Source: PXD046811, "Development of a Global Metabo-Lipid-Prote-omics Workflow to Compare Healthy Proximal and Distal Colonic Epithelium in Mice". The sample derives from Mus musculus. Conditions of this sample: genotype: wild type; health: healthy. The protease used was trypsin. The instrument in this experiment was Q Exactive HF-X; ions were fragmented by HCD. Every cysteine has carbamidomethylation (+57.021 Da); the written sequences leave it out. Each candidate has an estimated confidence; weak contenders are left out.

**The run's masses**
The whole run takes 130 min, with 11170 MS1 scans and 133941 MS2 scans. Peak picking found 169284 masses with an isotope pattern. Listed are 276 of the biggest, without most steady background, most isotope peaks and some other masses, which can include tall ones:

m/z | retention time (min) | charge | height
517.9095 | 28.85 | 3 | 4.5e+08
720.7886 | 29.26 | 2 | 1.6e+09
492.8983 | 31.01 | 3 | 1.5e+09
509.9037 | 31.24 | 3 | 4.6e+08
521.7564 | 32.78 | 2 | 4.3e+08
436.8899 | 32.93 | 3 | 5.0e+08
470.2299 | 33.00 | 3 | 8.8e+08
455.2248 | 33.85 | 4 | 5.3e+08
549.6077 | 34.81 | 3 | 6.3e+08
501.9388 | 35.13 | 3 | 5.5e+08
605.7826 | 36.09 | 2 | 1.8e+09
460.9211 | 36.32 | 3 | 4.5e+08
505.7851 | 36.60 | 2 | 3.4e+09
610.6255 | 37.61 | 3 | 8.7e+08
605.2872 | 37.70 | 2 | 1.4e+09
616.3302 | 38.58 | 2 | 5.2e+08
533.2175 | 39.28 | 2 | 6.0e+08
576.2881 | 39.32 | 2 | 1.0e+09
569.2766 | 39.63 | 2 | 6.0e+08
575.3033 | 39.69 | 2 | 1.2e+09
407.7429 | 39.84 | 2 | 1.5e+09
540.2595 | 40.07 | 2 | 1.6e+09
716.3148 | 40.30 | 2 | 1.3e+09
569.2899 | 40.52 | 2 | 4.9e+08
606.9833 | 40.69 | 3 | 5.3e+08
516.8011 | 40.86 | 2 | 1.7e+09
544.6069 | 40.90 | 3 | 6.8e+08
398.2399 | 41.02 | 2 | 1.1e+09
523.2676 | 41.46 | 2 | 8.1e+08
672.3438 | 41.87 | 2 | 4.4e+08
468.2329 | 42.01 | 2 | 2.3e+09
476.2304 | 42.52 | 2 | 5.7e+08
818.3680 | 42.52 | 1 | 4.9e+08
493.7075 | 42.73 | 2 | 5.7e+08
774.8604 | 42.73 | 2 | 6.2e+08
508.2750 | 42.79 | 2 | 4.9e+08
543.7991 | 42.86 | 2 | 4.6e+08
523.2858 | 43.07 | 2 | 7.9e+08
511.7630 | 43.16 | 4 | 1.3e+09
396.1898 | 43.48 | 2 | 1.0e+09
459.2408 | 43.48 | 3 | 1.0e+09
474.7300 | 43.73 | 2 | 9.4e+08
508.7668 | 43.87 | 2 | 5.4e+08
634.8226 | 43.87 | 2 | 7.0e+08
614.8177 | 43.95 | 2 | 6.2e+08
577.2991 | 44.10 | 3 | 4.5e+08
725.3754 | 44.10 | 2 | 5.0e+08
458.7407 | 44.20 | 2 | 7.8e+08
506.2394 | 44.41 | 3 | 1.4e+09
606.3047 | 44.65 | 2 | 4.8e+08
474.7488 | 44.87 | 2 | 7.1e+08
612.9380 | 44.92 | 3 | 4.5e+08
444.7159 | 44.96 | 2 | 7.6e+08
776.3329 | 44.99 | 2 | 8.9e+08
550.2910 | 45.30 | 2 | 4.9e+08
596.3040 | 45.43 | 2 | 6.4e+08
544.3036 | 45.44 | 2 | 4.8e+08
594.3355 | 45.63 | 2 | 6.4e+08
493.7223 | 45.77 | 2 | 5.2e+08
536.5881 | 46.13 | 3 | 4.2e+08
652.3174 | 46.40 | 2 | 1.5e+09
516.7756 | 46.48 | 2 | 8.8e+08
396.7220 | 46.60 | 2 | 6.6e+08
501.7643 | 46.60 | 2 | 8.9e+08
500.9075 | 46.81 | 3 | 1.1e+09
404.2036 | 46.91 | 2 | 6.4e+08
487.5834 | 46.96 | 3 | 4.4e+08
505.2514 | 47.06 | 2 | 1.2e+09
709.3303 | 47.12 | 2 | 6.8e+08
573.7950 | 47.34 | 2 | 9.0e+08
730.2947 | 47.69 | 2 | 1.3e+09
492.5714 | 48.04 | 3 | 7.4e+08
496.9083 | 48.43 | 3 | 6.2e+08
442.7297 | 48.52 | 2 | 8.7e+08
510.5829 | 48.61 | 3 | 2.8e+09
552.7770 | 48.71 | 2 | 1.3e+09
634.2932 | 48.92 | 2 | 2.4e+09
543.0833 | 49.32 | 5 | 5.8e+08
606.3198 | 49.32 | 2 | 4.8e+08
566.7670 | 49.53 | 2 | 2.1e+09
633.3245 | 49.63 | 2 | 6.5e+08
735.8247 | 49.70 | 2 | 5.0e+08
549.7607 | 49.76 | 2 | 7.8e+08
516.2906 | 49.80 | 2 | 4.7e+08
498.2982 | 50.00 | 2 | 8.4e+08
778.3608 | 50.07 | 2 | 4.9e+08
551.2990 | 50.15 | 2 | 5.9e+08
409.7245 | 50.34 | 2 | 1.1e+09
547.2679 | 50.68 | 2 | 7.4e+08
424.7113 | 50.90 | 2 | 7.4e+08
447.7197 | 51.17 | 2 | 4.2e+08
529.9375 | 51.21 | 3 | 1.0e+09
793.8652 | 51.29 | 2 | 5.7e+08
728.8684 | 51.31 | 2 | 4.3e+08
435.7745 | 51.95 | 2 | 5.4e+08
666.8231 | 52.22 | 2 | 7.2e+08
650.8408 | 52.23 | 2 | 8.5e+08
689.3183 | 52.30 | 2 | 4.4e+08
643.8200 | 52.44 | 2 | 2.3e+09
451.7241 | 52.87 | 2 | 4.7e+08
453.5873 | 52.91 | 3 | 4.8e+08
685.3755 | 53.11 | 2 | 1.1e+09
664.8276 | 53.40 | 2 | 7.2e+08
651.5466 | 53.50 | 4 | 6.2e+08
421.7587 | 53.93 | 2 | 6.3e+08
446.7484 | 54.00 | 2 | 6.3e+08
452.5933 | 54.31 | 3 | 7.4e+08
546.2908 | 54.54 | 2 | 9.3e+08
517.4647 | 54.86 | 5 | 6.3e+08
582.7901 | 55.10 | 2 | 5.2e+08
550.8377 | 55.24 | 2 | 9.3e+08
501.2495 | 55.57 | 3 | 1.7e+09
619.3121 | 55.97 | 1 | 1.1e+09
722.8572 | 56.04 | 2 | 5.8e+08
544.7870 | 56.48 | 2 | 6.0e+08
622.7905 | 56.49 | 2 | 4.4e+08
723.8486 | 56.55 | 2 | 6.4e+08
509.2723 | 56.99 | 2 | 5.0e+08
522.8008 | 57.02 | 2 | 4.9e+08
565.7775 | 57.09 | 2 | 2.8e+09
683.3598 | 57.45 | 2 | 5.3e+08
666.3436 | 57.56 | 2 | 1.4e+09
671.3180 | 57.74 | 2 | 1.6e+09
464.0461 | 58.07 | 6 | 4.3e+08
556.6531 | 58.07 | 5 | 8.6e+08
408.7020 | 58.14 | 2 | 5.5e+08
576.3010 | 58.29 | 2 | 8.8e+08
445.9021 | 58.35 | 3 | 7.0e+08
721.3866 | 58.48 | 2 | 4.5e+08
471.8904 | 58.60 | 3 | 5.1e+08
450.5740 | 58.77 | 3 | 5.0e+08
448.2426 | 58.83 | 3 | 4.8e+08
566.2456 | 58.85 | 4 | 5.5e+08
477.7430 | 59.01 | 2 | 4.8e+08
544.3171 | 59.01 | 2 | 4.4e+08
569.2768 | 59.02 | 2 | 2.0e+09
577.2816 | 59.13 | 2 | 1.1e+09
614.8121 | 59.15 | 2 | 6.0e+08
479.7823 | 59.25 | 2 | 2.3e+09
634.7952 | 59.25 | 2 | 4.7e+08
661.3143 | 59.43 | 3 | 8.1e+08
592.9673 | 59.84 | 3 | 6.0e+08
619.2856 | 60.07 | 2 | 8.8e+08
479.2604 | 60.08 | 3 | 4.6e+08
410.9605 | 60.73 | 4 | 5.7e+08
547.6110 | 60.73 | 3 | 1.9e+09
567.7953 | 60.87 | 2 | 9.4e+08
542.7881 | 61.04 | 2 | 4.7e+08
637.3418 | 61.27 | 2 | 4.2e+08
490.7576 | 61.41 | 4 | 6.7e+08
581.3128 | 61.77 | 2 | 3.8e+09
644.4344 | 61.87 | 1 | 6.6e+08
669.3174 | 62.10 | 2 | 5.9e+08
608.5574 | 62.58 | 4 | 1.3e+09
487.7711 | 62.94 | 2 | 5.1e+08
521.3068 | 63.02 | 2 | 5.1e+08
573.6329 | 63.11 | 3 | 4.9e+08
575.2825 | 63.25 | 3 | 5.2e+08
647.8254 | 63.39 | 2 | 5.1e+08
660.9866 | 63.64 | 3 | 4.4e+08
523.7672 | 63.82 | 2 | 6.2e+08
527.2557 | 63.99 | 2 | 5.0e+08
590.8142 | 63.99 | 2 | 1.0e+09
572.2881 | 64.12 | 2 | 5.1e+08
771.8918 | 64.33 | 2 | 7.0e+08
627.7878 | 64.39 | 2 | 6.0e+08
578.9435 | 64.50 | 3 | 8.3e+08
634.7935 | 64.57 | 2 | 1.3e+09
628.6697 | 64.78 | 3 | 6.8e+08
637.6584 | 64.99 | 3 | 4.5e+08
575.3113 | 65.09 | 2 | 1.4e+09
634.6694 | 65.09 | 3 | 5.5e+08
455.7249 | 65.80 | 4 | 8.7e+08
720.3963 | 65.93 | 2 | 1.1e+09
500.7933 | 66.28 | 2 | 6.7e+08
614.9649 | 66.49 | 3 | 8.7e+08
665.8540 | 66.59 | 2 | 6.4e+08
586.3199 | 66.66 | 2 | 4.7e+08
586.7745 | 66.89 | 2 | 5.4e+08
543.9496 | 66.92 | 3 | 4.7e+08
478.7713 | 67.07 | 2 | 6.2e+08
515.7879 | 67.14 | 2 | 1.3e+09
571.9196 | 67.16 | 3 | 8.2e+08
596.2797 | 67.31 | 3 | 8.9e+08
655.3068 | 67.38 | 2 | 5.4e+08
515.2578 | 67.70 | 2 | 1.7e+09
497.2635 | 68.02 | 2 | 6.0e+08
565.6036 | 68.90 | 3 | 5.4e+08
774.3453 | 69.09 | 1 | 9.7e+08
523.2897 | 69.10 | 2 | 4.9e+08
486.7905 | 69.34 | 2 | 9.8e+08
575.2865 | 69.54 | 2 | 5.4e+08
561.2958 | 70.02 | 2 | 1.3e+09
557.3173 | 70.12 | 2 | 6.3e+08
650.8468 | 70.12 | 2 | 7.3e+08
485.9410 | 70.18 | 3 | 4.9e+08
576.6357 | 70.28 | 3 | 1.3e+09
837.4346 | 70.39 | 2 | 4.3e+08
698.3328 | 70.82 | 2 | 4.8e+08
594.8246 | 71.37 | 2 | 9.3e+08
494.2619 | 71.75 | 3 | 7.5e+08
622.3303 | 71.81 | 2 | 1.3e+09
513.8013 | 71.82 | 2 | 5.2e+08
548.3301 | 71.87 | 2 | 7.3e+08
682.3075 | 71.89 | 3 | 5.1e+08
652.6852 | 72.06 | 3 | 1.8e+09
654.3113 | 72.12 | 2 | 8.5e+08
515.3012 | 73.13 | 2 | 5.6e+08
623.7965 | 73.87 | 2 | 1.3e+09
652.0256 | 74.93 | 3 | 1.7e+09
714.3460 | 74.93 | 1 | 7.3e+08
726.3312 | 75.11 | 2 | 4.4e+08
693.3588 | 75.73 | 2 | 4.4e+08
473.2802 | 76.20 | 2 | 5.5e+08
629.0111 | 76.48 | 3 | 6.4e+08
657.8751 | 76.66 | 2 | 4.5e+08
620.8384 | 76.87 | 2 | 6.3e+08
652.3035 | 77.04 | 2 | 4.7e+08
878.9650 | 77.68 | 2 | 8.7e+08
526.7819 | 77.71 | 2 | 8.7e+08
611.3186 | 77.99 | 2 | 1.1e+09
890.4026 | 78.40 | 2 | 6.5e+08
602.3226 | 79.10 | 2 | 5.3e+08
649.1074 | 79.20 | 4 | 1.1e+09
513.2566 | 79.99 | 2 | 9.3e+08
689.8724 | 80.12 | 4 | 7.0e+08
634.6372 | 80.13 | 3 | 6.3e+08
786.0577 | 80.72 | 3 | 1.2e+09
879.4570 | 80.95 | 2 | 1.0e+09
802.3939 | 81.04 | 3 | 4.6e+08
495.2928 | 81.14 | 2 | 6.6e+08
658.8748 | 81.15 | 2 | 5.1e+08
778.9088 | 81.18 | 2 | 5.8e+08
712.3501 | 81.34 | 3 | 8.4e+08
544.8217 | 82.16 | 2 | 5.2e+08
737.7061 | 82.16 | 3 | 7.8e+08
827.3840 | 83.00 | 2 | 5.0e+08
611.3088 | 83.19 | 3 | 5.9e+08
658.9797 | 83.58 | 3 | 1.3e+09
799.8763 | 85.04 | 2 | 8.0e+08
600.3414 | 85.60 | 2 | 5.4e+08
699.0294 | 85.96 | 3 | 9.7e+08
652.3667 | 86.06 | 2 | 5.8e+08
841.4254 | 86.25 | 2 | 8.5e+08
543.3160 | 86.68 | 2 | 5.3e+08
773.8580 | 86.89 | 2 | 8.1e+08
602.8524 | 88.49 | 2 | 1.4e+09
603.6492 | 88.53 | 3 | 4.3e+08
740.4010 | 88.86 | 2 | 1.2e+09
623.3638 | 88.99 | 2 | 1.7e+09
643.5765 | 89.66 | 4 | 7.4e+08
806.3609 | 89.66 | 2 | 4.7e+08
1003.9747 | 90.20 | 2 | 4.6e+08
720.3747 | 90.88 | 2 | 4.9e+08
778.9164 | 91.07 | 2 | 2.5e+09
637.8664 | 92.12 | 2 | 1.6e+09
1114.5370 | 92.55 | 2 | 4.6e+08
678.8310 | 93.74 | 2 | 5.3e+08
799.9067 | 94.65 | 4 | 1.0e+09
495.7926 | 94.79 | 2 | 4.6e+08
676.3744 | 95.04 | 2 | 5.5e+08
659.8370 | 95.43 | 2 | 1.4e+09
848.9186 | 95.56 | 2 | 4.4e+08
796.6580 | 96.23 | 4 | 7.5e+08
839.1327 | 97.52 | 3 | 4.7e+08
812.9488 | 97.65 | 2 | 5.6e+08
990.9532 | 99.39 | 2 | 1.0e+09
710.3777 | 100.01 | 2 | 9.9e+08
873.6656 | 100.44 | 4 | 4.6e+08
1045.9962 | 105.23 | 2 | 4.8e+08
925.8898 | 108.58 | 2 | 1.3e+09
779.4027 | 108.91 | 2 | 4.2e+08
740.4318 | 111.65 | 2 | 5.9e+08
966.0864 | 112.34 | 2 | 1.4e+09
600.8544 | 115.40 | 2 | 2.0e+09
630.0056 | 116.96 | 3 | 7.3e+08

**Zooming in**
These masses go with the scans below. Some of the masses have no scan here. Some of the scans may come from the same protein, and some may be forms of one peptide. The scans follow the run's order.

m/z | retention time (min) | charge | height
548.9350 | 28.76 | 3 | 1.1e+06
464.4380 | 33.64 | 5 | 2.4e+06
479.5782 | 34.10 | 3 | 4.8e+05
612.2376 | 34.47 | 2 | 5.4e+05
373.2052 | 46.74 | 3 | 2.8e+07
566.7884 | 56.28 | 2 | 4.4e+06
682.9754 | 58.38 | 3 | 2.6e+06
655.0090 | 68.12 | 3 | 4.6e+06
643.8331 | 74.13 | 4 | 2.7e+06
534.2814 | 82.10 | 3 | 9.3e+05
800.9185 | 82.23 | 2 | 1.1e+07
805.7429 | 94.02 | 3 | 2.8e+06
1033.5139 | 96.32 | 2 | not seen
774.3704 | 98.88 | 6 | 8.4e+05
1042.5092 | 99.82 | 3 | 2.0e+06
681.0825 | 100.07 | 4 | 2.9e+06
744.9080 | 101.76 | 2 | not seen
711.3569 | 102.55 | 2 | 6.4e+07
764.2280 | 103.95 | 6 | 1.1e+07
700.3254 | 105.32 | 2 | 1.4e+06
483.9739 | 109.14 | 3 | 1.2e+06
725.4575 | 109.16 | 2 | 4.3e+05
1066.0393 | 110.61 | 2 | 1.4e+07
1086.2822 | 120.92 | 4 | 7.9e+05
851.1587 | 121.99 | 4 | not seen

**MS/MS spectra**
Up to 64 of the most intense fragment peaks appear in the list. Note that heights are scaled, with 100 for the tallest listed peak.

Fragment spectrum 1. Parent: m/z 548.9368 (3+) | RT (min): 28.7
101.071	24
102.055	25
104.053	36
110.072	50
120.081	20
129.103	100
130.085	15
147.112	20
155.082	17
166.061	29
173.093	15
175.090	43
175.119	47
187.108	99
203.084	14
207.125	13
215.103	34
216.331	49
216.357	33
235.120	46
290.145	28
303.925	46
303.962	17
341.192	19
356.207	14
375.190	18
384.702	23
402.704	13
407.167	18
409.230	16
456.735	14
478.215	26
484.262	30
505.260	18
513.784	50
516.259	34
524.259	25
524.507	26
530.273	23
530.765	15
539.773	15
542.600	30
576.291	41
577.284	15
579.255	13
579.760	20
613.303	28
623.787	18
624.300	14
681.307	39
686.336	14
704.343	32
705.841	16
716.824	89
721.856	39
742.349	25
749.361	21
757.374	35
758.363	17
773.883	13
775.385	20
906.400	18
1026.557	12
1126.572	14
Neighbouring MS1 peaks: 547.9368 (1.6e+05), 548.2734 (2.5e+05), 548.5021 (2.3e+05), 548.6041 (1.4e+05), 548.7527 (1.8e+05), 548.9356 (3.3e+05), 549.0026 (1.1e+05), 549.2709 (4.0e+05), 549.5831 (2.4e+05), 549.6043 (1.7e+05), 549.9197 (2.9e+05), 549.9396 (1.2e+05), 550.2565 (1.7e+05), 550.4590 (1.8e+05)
Peak labels:
101.071 → imm. Q
102.055 → imm. E
104.053 → imm. M
175.119 → y1
356.207 → b3
484.262 → b4
505.260 → y4
576.291 → y5
613.303 → b5
704.343 → y6
742.349 → b6
758.363 → y7-NH3
775.385 → y7
Sequence: RQAQEEQAQAMQAR - 0.99
Protein: Laminin subunit beta-3 (Lamb3, Q61087)

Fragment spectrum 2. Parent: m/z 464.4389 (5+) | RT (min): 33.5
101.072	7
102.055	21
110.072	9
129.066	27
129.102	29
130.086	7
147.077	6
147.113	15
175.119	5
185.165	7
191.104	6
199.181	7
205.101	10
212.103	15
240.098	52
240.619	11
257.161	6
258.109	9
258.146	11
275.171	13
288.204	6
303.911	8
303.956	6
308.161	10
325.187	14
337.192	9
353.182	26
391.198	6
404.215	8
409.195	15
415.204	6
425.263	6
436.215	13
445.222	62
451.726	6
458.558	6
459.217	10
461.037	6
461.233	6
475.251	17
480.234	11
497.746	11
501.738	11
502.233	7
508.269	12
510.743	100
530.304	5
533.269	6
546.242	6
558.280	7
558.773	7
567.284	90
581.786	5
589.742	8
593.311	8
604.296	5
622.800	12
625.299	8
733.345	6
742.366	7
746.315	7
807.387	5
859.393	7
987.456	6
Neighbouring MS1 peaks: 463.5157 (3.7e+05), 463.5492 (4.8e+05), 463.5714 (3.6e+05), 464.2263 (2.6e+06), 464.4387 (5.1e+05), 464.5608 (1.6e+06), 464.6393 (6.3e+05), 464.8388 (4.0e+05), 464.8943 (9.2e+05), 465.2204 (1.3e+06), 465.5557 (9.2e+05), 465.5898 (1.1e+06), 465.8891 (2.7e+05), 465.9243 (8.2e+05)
Peak labels:
101.072 → imm. Q
102.055 → imm. E
110.072 → imm. H
175.119 → y1
205.101 → b3²⁺
240.619 → b4²⁺
288.204 → y2
409.195 → b3
425.263 → y3
461.037 → prec-NH3⁵⁺
461.233 → prec-NH3⁵⁺ M+1
480.234 → b4
593.311 → b5
742.366 → y12²⁺
Sequence: RDHALLEEQSKQQSNEHLR - 0.90
Protein: Alpha-actinin-4 (Actn4, P57780)
Apparently also in the isolation window: EQLMREEAEQK (3+, m/z 464.23): y1 147.113, b2 258.109, y2 275.171, y3 404.215, y4 475.251, b4 502.233, y5 604.296, b8 987.456

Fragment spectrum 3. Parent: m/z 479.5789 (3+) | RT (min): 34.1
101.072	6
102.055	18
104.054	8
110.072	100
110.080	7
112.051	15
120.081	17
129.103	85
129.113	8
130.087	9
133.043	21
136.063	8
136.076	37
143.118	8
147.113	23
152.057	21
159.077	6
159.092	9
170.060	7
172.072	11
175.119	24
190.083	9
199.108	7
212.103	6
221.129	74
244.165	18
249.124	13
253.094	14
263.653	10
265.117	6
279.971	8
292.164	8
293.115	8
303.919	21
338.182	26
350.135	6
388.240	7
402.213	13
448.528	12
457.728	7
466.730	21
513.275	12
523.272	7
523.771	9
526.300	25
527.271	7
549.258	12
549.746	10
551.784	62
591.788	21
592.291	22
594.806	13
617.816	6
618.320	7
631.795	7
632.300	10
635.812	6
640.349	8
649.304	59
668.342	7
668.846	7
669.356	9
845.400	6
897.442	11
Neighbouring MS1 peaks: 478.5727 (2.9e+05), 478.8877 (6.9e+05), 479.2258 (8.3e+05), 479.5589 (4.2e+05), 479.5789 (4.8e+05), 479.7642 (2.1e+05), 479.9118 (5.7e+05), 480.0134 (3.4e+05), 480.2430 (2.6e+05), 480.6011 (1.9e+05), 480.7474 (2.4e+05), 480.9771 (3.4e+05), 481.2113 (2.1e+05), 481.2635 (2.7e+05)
Peak labels:
101.072 → imm. Q
102.055 → imm. E
120.081 → imm. F
129.103 → y1-H2O
130.087 → y1-NH3
136.076 → imm. Y
147.113 → y1
221.129 → a2
244.165 → y2
249.124 → b2
263.653 → y5²⁺
513.275 → y9²⁺
526.300 → y5
594.806 → y10²⁺
640.349 → y6
668.342 → b5
897.442 → y8
Sequence: TFYKQENPNAPK - 0.99
Protein: tRNA-specific adenosine deaminase 2 (Adat2, Q6P6J0)

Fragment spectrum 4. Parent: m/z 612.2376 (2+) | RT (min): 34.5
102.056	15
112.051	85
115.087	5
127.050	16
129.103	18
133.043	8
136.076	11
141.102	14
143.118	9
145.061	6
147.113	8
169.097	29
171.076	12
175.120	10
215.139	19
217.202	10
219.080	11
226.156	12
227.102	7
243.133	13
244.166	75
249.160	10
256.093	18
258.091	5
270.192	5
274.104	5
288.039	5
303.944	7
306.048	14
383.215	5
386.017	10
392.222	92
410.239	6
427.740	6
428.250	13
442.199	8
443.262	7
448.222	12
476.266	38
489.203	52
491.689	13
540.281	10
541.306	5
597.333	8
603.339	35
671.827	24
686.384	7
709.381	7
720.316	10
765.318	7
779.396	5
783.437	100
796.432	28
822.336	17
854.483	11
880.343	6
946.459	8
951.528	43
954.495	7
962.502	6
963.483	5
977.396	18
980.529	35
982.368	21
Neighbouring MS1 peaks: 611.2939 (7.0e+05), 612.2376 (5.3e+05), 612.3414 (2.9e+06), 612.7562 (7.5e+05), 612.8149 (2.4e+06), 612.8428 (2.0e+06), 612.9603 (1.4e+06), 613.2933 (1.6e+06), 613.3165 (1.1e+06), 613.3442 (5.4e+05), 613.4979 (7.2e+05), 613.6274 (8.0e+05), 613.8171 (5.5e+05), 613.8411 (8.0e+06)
Peak labels:
102.056 → imm. E
133.043 → imm. C(cam)
175.120 → y1
219.080 → a2
489.203 → y8²⁺
720.316 → y6
880.343 → y7
977.396 → y8
Sequence: DMPCEEETGR - 0.90
Protein: Laminin subunit beta-3 (Lamb3, Q61087)

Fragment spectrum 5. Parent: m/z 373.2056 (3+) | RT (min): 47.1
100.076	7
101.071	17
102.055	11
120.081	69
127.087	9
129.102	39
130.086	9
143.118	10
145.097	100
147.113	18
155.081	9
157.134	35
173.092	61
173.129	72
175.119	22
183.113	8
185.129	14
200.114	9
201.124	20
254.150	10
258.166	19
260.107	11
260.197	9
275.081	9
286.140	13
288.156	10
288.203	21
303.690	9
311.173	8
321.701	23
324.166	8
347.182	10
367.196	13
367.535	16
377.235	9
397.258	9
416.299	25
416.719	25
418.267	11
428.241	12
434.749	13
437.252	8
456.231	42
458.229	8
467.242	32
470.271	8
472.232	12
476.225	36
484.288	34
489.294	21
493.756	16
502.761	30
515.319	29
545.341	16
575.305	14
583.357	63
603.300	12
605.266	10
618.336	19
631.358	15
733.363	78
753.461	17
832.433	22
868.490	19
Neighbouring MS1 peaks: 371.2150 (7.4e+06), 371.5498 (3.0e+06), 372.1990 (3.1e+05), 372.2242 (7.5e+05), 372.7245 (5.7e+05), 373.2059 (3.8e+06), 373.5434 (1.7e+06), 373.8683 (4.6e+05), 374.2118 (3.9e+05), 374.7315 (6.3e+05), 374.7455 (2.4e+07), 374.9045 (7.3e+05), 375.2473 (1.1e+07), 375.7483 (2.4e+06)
Peak labels:
102.055 → imm. E
129.102 → y1-H2O
130.086 → y1-NH3
147.113 → y1
157.134 → a2
185.129 → b2
416.719 → y6²⁺
467.242 → y7²⁺
472.232 → internal-EWR
489.294 → y3
493.756 → y8-H2O²⁺
502.761 → y8²⁺
618.336 → y4
733.363 → y5
832.433 → y6
Sequence: LATVDEWRK - 0.99
Protein: N-acylneuraminate cytidylyltransferase (Cmas, Q99KK2)

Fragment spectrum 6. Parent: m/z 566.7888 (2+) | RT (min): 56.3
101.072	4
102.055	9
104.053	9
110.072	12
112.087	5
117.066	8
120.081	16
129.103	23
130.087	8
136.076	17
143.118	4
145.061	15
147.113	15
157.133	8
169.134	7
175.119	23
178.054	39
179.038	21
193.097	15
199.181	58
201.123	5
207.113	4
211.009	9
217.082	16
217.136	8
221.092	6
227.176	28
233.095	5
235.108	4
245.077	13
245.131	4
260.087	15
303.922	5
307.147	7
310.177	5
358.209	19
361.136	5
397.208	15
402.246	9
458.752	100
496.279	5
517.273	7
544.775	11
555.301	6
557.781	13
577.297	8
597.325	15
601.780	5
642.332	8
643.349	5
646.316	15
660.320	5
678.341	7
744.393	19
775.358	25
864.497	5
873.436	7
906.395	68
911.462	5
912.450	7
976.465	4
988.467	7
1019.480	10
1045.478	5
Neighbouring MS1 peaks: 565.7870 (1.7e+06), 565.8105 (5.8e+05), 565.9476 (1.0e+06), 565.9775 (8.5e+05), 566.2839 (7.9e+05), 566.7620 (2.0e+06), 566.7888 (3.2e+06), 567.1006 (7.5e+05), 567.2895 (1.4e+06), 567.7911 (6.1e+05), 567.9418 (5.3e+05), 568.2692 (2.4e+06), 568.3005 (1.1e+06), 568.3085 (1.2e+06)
Peak labels:
101.072 → imm. Q
102.055 → imm. E
104.053 → imm. M
112.087 → imm. R-NH3
175.119 → y1
199.181 → a2
227.176 → b2
402.246 → y3
517.273 → y4
557.781 → prec-H2O²⁺
646.316 → y5
775.358 → y6
906.395 → y7
1019.480 → y8
Sequence: LLMEEDVQR - 0.99
Protein: Laminin subunit beta-3 (Lamb3, Q61087)

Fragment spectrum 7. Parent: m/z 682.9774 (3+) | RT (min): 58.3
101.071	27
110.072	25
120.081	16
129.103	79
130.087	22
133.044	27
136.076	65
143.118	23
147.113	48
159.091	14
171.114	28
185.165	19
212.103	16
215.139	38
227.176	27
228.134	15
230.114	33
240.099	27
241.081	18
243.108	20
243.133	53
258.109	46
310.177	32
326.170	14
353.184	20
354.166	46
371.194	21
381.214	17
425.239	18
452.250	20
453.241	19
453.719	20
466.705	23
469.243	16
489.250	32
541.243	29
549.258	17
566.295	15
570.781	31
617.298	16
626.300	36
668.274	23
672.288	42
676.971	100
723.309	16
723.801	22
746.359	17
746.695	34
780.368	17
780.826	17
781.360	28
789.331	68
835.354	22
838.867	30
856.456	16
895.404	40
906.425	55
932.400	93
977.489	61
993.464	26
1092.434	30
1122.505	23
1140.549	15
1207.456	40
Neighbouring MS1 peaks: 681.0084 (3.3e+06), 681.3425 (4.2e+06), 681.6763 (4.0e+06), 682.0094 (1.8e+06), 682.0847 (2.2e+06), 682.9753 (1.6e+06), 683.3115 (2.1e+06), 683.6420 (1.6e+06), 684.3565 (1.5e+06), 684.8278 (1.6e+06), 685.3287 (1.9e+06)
Peak labels:
101.071 → a1
129.103 → y1-H2O
130.087 → y1-NH3
133.044 → imm. C(cam)
136.076 → imm. Y
147.113 → y1
215.139 → internal-EL-CO
230.114 → a2
240.099 → b2-H2O
241.081 → b2-NH3
243.108 → internal-NQ
243.133 → internal-EL
258.109 → b2
310.177 → y2
353.184 → b3-H2O
354.166 → b3-NH3
371.194 → b3
381.214 → y3
452.250 → b4-H2O
453.241 → b4-NH3
466.705 → y7²⁺
469.243 → b8-H2O²⁺
541.243 → y4
549.258 → b9-H2O²⁺
566.295 → b5-H2O
668.274 → y10²⁺
672.288 → y5
676.971 → prec-H2O³⁺
723.309 → y11-H2O²⁺
723.801 → y11-NH3²⁺
780.826 → y12-NH3²⁺
789.331 → y12²⁺
835.354 → y6
838.867 → y13²⁺
895.404 → y14²⁺
932.400 → y7
1092.434 → y8
1207.456 → y9
Sequence: QELVNQKDCPYMCAYK - 0.99
Protein: Phosphatidylinositol transfer protein alpha isoform (Pitpna, P53810)

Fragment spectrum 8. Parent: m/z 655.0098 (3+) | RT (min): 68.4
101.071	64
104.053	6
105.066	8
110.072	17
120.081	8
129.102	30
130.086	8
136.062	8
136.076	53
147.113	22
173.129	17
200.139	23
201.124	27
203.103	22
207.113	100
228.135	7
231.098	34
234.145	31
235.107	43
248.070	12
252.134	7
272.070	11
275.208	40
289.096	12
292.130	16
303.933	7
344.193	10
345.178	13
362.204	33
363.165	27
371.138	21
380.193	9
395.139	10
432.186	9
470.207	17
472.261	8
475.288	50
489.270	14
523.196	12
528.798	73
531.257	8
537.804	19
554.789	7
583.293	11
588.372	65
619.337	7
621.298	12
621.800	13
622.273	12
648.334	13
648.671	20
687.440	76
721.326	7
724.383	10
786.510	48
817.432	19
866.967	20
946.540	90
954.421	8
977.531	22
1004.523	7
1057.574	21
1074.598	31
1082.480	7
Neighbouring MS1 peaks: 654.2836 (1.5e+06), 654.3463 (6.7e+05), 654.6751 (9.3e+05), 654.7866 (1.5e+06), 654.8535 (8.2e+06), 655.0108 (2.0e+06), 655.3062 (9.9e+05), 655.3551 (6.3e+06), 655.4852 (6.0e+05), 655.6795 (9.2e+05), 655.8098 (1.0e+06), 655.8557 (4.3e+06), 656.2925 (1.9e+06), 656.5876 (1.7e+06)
Peak labels:
129.102 → y1-H2O
130.086 → y1-NH3
147.113 → y1
203.103 → a2
231.098 → b2
724.383 → y12²⁺
817.432 → y14²⁺
866.967 → y15²⁺
1004.523 → y8
Sequence: TEVSVSDKLATVDEWRK - 0.90
Protein: N-acylneuraminate cytidylyltransferase (Cmas, Q99KK2)
Apparently also in the isolation window: AYQCVVLLQSK (2+, m/z 654.85): y2 234.145, b2 235.107, y3 362.204, b3 363.165, y4 475.288, b4 523.196, y5 588.372, y6 687.440, y7 786.510, y8 946.540, y9 1074.598

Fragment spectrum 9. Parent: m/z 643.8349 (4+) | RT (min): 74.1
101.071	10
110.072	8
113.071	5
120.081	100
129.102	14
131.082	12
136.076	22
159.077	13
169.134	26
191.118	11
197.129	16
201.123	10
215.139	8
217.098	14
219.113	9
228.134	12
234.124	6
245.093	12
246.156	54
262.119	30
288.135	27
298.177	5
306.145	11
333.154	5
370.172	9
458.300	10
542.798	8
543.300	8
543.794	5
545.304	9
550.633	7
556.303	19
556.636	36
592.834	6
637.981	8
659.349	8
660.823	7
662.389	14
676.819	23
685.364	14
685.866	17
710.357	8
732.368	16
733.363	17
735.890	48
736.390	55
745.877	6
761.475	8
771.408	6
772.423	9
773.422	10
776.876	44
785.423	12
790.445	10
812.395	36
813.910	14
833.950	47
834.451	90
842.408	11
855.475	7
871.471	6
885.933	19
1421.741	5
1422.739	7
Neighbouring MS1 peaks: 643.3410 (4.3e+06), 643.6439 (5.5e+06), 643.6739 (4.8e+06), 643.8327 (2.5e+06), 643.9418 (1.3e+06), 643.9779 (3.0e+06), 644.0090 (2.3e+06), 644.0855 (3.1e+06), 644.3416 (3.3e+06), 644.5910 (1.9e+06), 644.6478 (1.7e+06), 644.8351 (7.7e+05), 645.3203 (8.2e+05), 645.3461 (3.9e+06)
Peak labels:
101.071 → imm. Q
110.072 → imm. H
120.081 → imm. F
136.076 → imm. Y
197.129 → b2-H2O
215.139 → b2
542.798 → y9²⁺
543.300 → y9²⁺ M+1
659.349 → y5
735.890 → b13-H2O²⁺
736.390 → b13-H2O²⁺ M+1
773.422 → y13-NH3²⁺
855.475 → y14²⁺
Sequence: TLSYLMPGFIHLDSQPLAREQR - 0.60; alternatively none of these - 0.40
Protein: RNA helicase (Ddx43, D3Z6P9), if the peptide is right

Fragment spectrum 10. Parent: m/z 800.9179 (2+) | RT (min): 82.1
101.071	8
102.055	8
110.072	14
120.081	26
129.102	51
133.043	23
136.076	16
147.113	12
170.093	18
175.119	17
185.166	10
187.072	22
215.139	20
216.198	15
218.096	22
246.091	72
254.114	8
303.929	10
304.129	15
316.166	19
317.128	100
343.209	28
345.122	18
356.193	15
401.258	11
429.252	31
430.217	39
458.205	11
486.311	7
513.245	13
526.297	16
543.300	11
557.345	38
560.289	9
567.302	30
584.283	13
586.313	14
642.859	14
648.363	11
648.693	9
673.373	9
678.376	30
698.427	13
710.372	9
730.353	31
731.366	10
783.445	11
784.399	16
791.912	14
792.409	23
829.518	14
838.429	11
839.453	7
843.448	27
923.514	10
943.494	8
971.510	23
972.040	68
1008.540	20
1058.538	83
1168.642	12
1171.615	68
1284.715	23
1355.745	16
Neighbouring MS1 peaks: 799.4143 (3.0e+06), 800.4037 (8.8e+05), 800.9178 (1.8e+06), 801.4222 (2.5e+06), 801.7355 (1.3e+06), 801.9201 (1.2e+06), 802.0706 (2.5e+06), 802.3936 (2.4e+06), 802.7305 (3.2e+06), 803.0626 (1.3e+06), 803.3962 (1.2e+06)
Peak labels:
101.071 → imm. Q
110.072 → imm. H
136.076 → imm. Y
175.119 → y1
218.096 → a2
246.091 → b2
317.128 → b3
343.209 → y3
429.252 → internal-MALL
430.217 → b4
543.300 → b5
567.302 → y5
586.313 → y10²⁺
642.859 → y11²⁺
678.376 → y12²⁺
730.353 → y6
791.912 → prec-H2O²⁺
792.409 → prec-NH3²⁺
843.448 → y7
971.510 → y8
1058.538 → y9
1284.715 → y11
1355.745 → y12
Sequence: NMALLSQLYHSPAR - 0.99
Protein: ELAV-like protein 1 (Elavl1, P70372)

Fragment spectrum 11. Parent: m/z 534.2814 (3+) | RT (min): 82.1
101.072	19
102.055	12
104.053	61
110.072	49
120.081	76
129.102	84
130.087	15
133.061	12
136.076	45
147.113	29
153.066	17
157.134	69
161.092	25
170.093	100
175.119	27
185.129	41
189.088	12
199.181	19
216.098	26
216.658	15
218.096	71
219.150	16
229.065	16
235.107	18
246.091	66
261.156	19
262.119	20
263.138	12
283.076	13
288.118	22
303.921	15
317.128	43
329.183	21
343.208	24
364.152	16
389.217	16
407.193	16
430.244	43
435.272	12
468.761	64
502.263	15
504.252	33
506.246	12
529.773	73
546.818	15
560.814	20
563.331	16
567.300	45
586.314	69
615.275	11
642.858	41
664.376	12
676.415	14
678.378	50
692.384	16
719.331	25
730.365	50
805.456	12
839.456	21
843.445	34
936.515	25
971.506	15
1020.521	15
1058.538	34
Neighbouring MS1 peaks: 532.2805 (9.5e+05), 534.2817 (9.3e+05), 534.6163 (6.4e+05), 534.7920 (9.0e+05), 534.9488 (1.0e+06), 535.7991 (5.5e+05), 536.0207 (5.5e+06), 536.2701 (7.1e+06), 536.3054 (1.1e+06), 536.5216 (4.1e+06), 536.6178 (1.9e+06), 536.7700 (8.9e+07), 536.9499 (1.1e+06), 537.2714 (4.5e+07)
The same neutral mass as scan 10, in a different charge state and at about the same time. Shared peaks include scan 10's y5, y6, y7, y8, y9, y10²⁺, y11²⁺ and y12²⁺.
Peak labels:
101.072 → imm. Q
104.053 → imm. M
110.072 → imm. H
136.076 → imm. Y
157.134 → internal-AL-CO
175.119 → y1
185.129 → internal-AL
216.098 → internal-SQ
218.096 → a2
229.065 → b2-NH3
246.091 → b2
317.128 → b3
329.183 → internal-LSQ
343.208 → y3
430.244 → y4
529.773 → y9²⁺
567.300 → y5
586.314 → y10²⁺
642.858 → y11²⁺
678.378 → y12²⁺
730.365 → y6
843.445 → y7
971.506 → y8
1058.538 → y9
Sequence: NMALLSQLYHSPAR - 0.99
Protein: ELAV-like protein 1 (Elavl1, P70372)

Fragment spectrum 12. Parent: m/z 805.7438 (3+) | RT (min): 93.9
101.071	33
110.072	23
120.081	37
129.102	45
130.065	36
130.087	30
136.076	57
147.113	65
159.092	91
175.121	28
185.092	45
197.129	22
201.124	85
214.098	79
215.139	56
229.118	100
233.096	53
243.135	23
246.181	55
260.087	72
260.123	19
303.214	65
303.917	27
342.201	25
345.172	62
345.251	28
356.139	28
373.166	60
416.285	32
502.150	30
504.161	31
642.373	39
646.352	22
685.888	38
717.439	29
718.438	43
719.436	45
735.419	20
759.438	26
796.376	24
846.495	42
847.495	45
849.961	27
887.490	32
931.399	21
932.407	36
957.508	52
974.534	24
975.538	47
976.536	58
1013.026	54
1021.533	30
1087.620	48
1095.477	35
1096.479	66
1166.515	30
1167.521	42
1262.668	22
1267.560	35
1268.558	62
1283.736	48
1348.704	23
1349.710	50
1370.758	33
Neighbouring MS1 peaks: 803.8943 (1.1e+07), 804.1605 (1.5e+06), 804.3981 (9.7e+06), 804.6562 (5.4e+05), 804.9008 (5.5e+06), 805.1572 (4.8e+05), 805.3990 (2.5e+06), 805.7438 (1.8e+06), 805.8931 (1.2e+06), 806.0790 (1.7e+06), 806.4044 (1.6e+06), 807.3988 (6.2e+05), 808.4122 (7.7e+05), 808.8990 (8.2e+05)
Peak labels:
101.071 → imm. Q
159.092 → imm. W
175.121 → y1
303.214 → y2
342.201 → internal-LDL
345.172 → a2
373.166 → b2
642.373 → y11²⁺
646.352 → y5
685.888 → y12²⁺
735.419 → y13²⁺
759.438 → y6
849.961 → y15²⁺
887.490 → y7
957.508 → y17²⁺
1013.026 → y18-NH3²⁺
1021.533 → y18²⁺
1087.620 → y9
1283.736 → y11
1370.758 → y12
Sequence: WWQSQNDVSPVSLQLDLDKR picked at isotope +1 - 0.99
Protein: Laminin subunit beta-3 (Lamb3, Q61087)

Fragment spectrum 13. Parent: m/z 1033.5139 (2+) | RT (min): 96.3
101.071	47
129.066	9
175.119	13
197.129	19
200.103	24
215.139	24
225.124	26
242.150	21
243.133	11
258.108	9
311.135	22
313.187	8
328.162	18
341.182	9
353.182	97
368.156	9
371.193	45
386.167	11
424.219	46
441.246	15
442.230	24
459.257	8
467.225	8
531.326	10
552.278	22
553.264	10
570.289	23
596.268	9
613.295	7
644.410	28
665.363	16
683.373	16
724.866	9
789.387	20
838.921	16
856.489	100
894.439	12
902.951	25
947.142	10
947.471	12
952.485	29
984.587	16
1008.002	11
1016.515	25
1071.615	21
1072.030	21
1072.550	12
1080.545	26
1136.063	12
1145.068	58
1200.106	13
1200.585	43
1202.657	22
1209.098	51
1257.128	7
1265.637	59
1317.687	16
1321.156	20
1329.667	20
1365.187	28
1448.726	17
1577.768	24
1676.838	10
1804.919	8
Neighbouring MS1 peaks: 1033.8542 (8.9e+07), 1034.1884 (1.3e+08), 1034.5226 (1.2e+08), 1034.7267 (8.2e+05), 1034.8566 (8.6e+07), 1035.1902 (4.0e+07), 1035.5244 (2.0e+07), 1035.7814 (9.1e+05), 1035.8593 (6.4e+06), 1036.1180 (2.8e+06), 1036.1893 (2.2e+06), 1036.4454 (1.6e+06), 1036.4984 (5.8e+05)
Peak labels:
101.071 → a1
175.119 → y1
225.124 → b2-NH3
242.150 → b2
313.187 → b3
424.219 → b4-H2O
442.230 → b4
552.278 → b6-H2O
553.264 → b6-NH3
570.289 → b6
Sequence: QLAEGASQQAMNAQEGFKR picked at isotope +2 - 0.65; alternatively none of these - 0.35
Protein: Laminin subunit beta-3 (Lamb3, Q61087), if the peptide is right

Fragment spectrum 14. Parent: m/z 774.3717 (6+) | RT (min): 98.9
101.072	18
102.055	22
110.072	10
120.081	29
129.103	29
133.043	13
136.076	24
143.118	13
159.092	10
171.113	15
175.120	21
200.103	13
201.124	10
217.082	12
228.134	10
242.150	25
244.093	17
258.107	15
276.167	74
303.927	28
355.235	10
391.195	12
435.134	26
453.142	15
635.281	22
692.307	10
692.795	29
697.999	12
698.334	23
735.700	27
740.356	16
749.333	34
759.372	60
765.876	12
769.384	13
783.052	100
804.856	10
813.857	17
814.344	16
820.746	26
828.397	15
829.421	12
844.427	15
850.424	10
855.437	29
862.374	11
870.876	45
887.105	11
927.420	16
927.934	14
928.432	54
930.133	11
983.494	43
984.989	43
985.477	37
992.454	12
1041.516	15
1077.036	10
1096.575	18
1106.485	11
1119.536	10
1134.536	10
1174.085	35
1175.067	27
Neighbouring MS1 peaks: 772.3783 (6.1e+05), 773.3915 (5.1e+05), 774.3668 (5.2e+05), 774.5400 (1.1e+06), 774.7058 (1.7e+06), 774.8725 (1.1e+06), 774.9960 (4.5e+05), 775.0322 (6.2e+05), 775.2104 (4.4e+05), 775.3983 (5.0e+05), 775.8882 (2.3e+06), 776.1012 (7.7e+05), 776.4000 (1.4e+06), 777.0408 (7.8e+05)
Peak labels:
101.072 → imm. Q
102.055 → imm. E
110.072 → imm. H
120.081 → imm. F
136.076 → imm. Y
175.120 → y1
200.103 → internal-AQ
217.082 → internal-ES
228.134 → internal-LN
242.150 → internal-QI
244.093 → internal-QD
258.107 → internal-EQ
276.167 → y2
391.195 → y3
635.281 → y10²⁺
692.795 → y11²⁺
697.999 → b18³⁺
698.334 → b18³⁺ M+1
735.700 → b19³⁺
749.333 → y12²⁺
759.372 → b20³⁺
783.052 → b21³⁺
804.856 → y13-H2O²⁺
813.857 → y13²⁺
820.746 → b22³⁺
828.397 → y7
844.427 → b23³⁺
862.374 → y14-NH3²⁺
870.876 → y14²⁺
887.105 → b24³⁺
927.420 → y15²⁺
930.133 → b25³⁺
1106.485 → y9
1174.085 → b21²⁺
Sequence: KHEAFESDLAAHQDRVEQIAAIAQELNELDYYDSHNVN(deam)TR - 0.90
Protein: Alpha-actinin-4 (Actn4, P57780)

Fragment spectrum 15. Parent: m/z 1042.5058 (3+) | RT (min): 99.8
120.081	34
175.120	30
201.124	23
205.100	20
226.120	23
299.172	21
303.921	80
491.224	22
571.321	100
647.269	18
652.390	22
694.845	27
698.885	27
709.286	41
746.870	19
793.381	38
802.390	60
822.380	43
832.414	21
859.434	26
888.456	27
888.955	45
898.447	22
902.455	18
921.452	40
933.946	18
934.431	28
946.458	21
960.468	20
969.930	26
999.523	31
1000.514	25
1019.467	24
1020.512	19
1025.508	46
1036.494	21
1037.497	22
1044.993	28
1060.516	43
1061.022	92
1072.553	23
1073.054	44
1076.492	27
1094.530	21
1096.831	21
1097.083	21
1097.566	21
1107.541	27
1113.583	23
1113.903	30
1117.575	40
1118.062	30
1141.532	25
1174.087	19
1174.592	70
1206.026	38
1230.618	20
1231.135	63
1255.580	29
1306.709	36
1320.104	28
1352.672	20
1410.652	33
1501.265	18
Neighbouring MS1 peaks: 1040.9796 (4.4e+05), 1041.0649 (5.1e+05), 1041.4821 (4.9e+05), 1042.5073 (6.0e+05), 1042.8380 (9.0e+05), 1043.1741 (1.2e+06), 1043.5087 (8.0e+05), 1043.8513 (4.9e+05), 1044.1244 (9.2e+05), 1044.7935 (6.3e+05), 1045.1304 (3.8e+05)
Peak labels:
120.081 → imm. F
175.120 → y1
205.100 → b2
299.172 → internal-NIA
647.269 → b7-H2O
832.414 → y14²⁺
888.955 → y15²⁺
946.458 → y16²⁺
1025.508 → y18²⁺
1061.022 → y19²⁺
1117.575 → y20²⁺
1174.592 → y21²⁺
1231.135 → y22²⁺
Sequence: FGGCGSVLNIASADLPN(deam)TGRPFQCIPGYR - 0.70; alternatively FGGCGSVLNIASADLPNTGRPFQ(deam)CIPGYR - 0.10; alternatively none of these - 0.20
The site of the modification is ambiguous.
Protein: tRNA-specific adenosine deaminase 2 (Adat2, Q6P6J0), if the peptide is right

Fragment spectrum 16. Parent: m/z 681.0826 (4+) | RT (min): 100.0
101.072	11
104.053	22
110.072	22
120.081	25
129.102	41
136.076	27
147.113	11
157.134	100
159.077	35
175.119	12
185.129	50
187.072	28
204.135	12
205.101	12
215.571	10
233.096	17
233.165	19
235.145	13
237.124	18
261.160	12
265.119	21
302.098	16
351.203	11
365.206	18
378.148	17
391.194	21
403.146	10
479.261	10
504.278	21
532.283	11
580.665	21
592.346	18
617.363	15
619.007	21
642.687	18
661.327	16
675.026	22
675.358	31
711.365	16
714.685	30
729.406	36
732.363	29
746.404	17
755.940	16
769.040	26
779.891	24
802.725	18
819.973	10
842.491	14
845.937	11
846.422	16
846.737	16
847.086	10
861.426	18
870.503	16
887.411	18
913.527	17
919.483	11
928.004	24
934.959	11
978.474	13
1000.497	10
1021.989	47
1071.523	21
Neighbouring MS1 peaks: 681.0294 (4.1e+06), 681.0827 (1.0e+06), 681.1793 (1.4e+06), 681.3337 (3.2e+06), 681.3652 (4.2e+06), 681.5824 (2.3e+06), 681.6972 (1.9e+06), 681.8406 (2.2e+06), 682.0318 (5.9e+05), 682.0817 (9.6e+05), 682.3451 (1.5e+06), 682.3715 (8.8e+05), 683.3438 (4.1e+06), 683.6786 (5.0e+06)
Peak labels:
101.072 → imm. Q
104.053 → imm. M
110.072 → imm. H
120.081 → imm. F
136.076 → imm. Y
157.134 → a2
175.119 → y1
185.129 → b2
205.101 → internal-MT-CO
233.096 → internal-MT
237.124 → internal-TY-CO
265.119 → internal-TY
532.283 → y5
661.327 → y6
711.365 → y14²⁺
714.685 → y20³⁺
732.363 → y7
769.040 → y21³⁺
779.891 → y15²⁺
802.725 → y22³⁺
861.426 → y16²⁺
934.959 → y17²⁺
978.474 → y18²⁺
1021.989 → y19²⁺
1071.523 → y20²⁺
Sequence: AIMTYVSSFYHAFSGAQKAETAANR - 0.99
Protein: Alpha-actinin-4 (Actn4, P57780) (or a close relative)

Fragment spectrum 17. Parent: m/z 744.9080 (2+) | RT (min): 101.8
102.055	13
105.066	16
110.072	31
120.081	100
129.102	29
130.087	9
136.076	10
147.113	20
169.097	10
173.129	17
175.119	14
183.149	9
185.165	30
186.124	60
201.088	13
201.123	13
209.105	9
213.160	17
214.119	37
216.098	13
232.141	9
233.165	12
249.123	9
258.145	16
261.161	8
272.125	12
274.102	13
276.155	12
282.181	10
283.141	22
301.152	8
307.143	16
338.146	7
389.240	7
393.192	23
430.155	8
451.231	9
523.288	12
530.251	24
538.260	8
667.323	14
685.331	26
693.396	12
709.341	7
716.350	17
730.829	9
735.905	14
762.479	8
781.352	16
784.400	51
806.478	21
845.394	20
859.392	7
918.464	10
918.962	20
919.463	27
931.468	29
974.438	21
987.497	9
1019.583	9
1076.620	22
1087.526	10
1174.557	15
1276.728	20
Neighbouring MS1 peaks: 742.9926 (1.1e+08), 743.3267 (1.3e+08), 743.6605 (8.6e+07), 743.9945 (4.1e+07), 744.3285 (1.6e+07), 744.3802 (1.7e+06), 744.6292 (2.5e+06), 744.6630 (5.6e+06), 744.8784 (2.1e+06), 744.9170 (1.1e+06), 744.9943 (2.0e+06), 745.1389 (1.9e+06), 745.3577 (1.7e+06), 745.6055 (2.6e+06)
Peak labels:
102.055 → a1
110.072 → imm. H
120.081 → imm. F
129.102 → y1-H2O
130.087 → y1-NH3
147.113 → y1
249.123 → a2
258.145 → y2-H2O
276.155 → y2
389.240 → y3
735.905 → prec-H2O²⁺
762.479 → y6
987.497 → b8
Sequence: EFAEHIFLLIEK - 0.90
Protein: N-acylneuraminate cytidylyltransferase (Cmas, Q99KK2)
Apparently also in the isolation window: HAELSFVFLTDGVTGNDSLEESVHSMR (4+, m/z 745.11): y1 175.119, b2 209.105, b3 338.146, y3 393.192, b4 451.231, y4 530.251, b5 538.260, b6 685.331, y6 716.350, b7 784.400, y7 845.394, b8 931.468, y8 974.438, y9 1087.526, y10 1174.557

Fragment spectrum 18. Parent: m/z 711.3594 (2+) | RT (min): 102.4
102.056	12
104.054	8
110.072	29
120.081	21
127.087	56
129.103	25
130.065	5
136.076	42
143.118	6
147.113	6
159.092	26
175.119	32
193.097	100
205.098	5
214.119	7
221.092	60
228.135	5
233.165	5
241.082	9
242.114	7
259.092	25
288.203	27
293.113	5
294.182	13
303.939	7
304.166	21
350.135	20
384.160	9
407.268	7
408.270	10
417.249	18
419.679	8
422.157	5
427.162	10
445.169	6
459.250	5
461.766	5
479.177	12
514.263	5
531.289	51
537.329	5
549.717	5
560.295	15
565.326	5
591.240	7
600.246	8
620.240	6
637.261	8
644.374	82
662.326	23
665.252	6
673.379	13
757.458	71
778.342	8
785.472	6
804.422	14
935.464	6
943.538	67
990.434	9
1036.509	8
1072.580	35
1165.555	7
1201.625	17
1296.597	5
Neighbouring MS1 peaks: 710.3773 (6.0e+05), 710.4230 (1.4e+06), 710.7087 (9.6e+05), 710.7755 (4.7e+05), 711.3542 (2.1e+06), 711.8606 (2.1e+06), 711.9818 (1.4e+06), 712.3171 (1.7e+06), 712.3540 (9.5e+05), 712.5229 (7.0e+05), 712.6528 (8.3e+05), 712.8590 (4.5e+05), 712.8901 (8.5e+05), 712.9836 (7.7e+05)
Peak labels:
102.056 → imm. E
136.076 → imm. Y
159.092 → imm. W
175.119 → y1
193.097 → a2
221.092 → b2
228.135 → internal-LN
241.082 → internal-EE-H2O
259.092 → internal-EE
288.203 → y2
293.113 → internal-YE
350.135 → b3
417.249 → y3
422.157 → internal-YEE
479.177 → b4
514.263 → y4-NH3
531.289 → y4
637.261 → a5
644.374 → y5
665.252 → b5
757.458 → y6
778.342 → b6
943.538 → y7
1072.580 → y8
1201.625 → y9
Sequence: GYEEWLLNEIR - 0.99
Protein: Alpha-actinin-4 (Actn4, P57780) (or a close relative)

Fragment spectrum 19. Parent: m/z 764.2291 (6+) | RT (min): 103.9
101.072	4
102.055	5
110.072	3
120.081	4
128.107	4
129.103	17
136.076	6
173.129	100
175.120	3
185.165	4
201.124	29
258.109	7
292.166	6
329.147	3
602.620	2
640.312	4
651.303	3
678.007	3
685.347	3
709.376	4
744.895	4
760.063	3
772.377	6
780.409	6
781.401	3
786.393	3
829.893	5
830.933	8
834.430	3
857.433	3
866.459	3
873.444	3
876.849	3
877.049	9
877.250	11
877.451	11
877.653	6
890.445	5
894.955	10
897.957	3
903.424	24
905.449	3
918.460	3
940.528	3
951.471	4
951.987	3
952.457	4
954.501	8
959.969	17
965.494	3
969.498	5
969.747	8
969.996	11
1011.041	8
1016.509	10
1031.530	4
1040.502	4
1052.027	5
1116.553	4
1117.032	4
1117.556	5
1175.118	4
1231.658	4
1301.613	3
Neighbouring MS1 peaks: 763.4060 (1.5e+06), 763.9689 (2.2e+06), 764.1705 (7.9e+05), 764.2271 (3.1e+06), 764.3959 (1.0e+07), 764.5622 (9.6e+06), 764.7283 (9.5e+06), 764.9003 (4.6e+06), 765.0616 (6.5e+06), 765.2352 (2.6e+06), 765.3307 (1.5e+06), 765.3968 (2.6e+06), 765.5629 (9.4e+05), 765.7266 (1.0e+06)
Peak labels:
101.072 → imm. Q
102.055 → imm. E
110.072 → imm. H
120.081 → imm. F
136.076 → imm. Y
173.129 → a2
175.120 → y1
201.124 → b2
258.109 → internal-EQ
292.166 → internal-YK
329.147 → internal-QEA
602.620 → y14³⁺
640.312 → y15³⁺
651.303 → y10²⁺
678.007 → y16³⁺
685.347 → y5
772.377 → y12²⁺
786.393 → y6
829.893 → y13²⁺
873.444 → b8-NH3
903.424 → y14²⁺
959.969 → y15²⁺
1016.509 → y16²⁺
1052.027 → y17²⁺
1116.553 → y18²⁺
1175.118 → b20²⁺
1231.658 → b11
1301.613 → y10
Sequence: SIVDYKPSLDLLEQQHQLIQEALIFDNKHTNYTMEHIR - 0.90
Protein: Alpha-actinin-4 (Actn4, P57780)

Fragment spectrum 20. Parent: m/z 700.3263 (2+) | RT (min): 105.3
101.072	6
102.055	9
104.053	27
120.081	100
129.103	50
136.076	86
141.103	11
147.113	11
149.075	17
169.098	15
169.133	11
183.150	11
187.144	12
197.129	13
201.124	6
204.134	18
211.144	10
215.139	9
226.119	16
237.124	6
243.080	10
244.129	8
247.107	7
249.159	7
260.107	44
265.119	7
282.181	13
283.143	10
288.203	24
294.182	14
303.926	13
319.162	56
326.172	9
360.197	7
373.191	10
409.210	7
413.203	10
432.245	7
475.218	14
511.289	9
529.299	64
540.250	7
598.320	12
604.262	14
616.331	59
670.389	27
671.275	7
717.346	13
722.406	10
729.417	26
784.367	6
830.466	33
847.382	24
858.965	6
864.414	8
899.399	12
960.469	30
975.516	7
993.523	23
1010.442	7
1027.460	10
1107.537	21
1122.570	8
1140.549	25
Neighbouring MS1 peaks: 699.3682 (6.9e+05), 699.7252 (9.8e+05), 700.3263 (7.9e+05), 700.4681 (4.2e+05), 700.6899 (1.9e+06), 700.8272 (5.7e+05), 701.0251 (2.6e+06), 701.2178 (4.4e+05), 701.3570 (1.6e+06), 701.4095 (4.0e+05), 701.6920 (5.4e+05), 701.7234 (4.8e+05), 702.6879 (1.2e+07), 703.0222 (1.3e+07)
Peak labels:
101.072 → imm. Q
104.053 → imm. M
120.081 → imm. F
129.103 → y1-H2O
147.113 → y1
243.080 → b2-NH3
260.107 → b2
294.182 → y2
373.191 → b3
409.210 → y3
540.250 → y4
784.367 → y6
899.399 → y7
1010.442 → y8-NH3
1027.460 → y8
1140.549 → y9
Sequence: MQLQDIMMDFK - 0.99
Protein: Laminin subunit beta-3 (Lamb3, Q61087)

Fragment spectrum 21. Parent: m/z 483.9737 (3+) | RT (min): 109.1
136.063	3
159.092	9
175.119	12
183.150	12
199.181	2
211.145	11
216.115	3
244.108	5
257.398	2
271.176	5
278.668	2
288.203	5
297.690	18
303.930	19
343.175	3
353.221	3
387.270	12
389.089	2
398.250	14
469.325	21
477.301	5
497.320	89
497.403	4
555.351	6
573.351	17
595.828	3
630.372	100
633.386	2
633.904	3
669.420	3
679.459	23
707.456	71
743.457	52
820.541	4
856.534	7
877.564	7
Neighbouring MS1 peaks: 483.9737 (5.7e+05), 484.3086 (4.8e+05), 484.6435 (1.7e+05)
Peak labels:
159.092 → imm. W
175.119 → y1
183.150 → internal-PL-CO
211.145 → internal-PL
216.115 → internal-GW-CO
244.108 → internal-GW
271.176 → y2-NH3
278.668 → y4-NH3²⁺
288.203 → y2
297.690 → b6²⁺
343.175 → internal-GWV
387.270 → y3
398.250 → b4
469.325 → a5
477.301 → y8²⁺
497.320 → b5
555.351 → y10²⁺
573.351 → y4
630.372 → y5
679.459 → a7
707.456 → b7
743.457 → y6
820.541 → b8
856.534 → y7
877.564 → b9
Sequence: RLAGVPLIGWVLR - 0.99
Protein: N-acylneuraminate cytidylyltransferase (Cmas, Q99KK2)

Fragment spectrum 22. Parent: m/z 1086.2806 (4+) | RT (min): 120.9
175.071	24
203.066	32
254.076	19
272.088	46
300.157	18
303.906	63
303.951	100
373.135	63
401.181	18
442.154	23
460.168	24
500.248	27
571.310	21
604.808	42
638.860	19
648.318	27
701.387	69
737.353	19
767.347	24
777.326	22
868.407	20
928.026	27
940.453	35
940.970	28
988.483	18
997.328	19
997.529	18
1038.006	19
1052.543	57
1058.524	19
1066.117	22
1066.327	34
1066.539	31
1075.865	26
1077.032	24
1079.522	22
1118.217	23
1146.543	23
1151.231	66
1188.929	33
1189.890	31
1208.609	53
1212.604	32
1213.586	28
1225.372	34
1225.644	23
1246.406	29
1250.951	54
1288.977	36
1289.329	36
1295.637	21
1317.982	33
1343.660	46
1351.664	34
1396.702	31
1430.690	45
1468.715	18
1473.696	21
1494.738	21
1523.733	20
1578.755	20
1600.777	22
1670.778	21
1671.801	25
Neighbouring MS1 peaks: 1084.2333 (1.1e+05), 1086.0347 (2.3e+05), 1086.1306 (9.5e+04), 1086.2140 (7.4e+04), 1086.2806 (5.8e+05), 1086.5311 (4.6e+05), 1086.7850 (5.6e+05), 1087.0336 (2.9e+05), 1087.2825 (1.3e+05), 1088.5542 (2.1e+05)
Peak labels:
175.071 → a2
203.066 → b2
272.088 → b3-H2O
300.157 → internal-LDA
373.135 → b4-H2O
460.168 → b5-H2O
604.808 → y10²⁺
648.318 → y11²⁺
701.387 → y6
777.326 → b8
988.483 → y26³⁺
1118.217 → y29³⁺
1151.231 → y30³⁺
1188.929 → y31³⁺
1208.609 → y10
1212.604 → y32³⁺
1250.951 → y33³⁺
1295.637 → y11
1343.660 → y24²⁺
1396.702 → y12
1473.696 → y26-NH3²⁺
1523.733 → b28²⁺
1578.755 → y14-NH3
Sequence: DSSTSLDAIVEFLNYHNEVDIVGNIQATSPCLHPTDLQK picked at isotope +1 - 0.70; alternatively DSSTSLDAIVEFLN(deam)YHNEVDIVGNIQATSPCLHPTDLQK - 0.05; alternatively DSSTSLDAIVEFLNYHNEVDIVGN(deam)IQATSPCLHPTDLQK - 0.05; alternatively none of these - 0.20
The 1 Da shift has two readings: isotope or deamidation.
Protein: N-acylneuraminate cytidylyltransferase (Cmas, Q99KK2)

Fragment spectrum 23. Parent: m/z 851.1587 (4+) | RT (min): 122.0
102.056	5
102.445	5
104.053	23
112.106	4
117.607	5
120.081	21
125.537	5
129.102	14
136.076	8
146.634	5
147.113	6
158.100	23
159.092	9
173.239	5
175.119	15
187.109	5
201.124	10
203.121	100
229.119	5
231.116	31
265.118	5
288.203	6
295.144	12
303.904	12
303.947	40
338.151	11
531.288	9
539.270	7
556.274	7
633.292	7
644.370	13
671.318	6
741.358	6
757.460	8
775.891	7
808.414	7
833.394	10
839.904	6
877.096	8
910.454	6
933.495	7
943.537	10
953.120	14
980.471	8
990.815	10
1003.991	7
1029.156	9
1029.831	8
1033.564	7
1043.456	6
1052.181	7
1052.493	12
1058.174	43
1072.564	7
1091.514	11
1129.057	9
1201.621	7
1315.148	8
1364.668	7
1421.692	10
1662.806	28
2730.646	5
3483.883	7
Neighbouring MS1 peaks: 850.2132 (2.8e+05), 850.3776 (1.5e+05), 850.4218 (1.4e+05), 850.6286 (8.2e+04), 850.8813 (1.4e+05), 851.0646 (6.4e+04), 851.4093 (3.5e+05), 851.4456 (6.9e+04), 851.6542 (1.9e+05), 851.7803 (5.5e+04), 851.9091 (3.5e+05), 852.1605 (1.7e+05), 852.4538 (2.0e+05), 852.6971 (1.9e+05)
Compared with scan 18, the neutral mass is about 1979.90 Da heavier. Recurring here: scan 18's y1, y2, y4, y5, y6, y7, y8 and y9.
Peak labels:
102.056 → imm. E
104.053 → imm. M
136.076 → imm. Y
159.092 → imm. W
175.119 → y1
203.121 → a2
231.116 → b2
288.203 → y2
531.288 → y4
644.370 → y5
757.460 → y6
943.537 → y7
1003.991 → y16²⁺
1072.564 → y8
1129.057 → y18²⁺
1201.621 → y9
1364.668 → y10
1421.692 → y11
Sequence: MVSDINNGWQHLEQAEKGYEEWLLNEIR - 0.90
Protein: Alpha-actinin-4 (Actn4, P57780)

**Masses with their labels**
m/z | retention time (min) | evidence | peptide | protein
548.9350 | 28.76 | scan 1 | RQAQEEQAQAMQAR | Lamb3
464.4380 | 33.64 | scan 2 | RDHALLEEQSKQQSNEHLR | Actn4
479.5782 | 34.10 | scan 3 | TFYKQENPNAPK | Adat2
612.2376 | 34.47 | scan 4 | DMPCEEETGR | Lamb3
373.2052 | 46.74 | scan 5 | LATVDEWRK | Cmas
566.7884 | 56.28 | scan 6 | LLMEEDVQR | Lamb3
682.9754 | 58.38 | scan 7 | QELVNQKDCPYMCAYK | Pitpna
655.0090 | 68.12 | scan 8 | TEVSVSDKLATVDEWRK | Cmas
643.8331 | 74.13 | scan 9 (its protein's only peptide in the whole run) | TLSYLMPGFIHLDSQPLAREQR (uncertain) | Ddx43, if the peptide is right (rests on one peptide)
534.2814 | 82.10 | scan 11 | NMALLSQLYHSPAR | Elavl1
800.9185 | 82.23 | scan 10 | NMALLSQLYHSPAR | Elavl1
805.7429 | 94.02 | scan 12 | WWQSQNDVSPVSLQLDLDKR picked at isotope +1 | Lamb3
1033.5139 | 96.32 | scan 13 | QLAEGASQQAMNAQEGFKR picked at isotope +2 (uncertain) | Lamb3, if the peptide is right
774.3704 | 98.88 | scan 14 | KHEAFESDLAAHQDRVEQIAAIAQELNELDYYDSHNVN(deam)TR | Actn4
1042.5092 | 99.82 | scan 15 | FGGCGSVLNIASADLPN(deam)TGRPFQCIPGYR (uncertain) | Adat2, if the peptide is right
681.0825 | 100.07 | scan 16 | AIMTYVSSFYHAFSGAQKAETAANR | Actn4 (or a close relative)
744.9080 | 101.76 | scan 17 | EFAEHIFLLIEK | Cmas
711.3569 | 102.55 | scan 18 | GYEEWLLNEIR | Actn4 (or a close relative)
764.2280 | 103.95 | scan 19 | SIVDYKPSLDLLEQQHQLIQEALIFDNKHTNYTMEHIR | Actn4
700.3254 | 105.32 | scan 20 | MQLQDIMMDFK | Lamb3
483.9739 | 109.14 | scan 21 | RLAGVPLIGWVLR | Cmas
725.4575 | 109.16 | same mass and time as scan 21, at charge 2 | RLAGVPLIGWVLR | Cmas
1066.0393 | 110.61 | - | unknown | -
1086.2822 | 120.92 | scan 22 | DSSTSLDAIVEFLNYHNEVDIVGNIQATSPCLHPTDLQK picked at isotope +1 (uncertain) | Cmas
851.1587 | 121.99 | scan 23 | MVSDINNGWQHLEQAEKGYEEWLLNEIR | Actn4

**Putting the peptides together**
- Scans 1, 4, 6, 12 and 20: 5 peptides of Laminin subunit beta-3 (Lamb3, Q61087). These scans cover residues 94-124, 438-447, 875-883 and 1044-1057 of its 1168 residues. Scan 13 may belong here too.
- Scans 2, 14, 16, 18, 19 and 23: 6 peptides of Alpha-actinin-4 (Actn4, P57780). These scans cover residues 257-281, 380-407, 456-495, 634-652 and 697-734 of its 912 residues. 2 of the peptides could also come from a close relative.
- Scans 5, 8, 17, 21 and 22: 5 peptides of N-acylneuraminate cytidylyltransferase (Cmas, Q99KK2). These scans cover residues 63-75, 116-154, 341-357 and 414-425 of its 432 residues.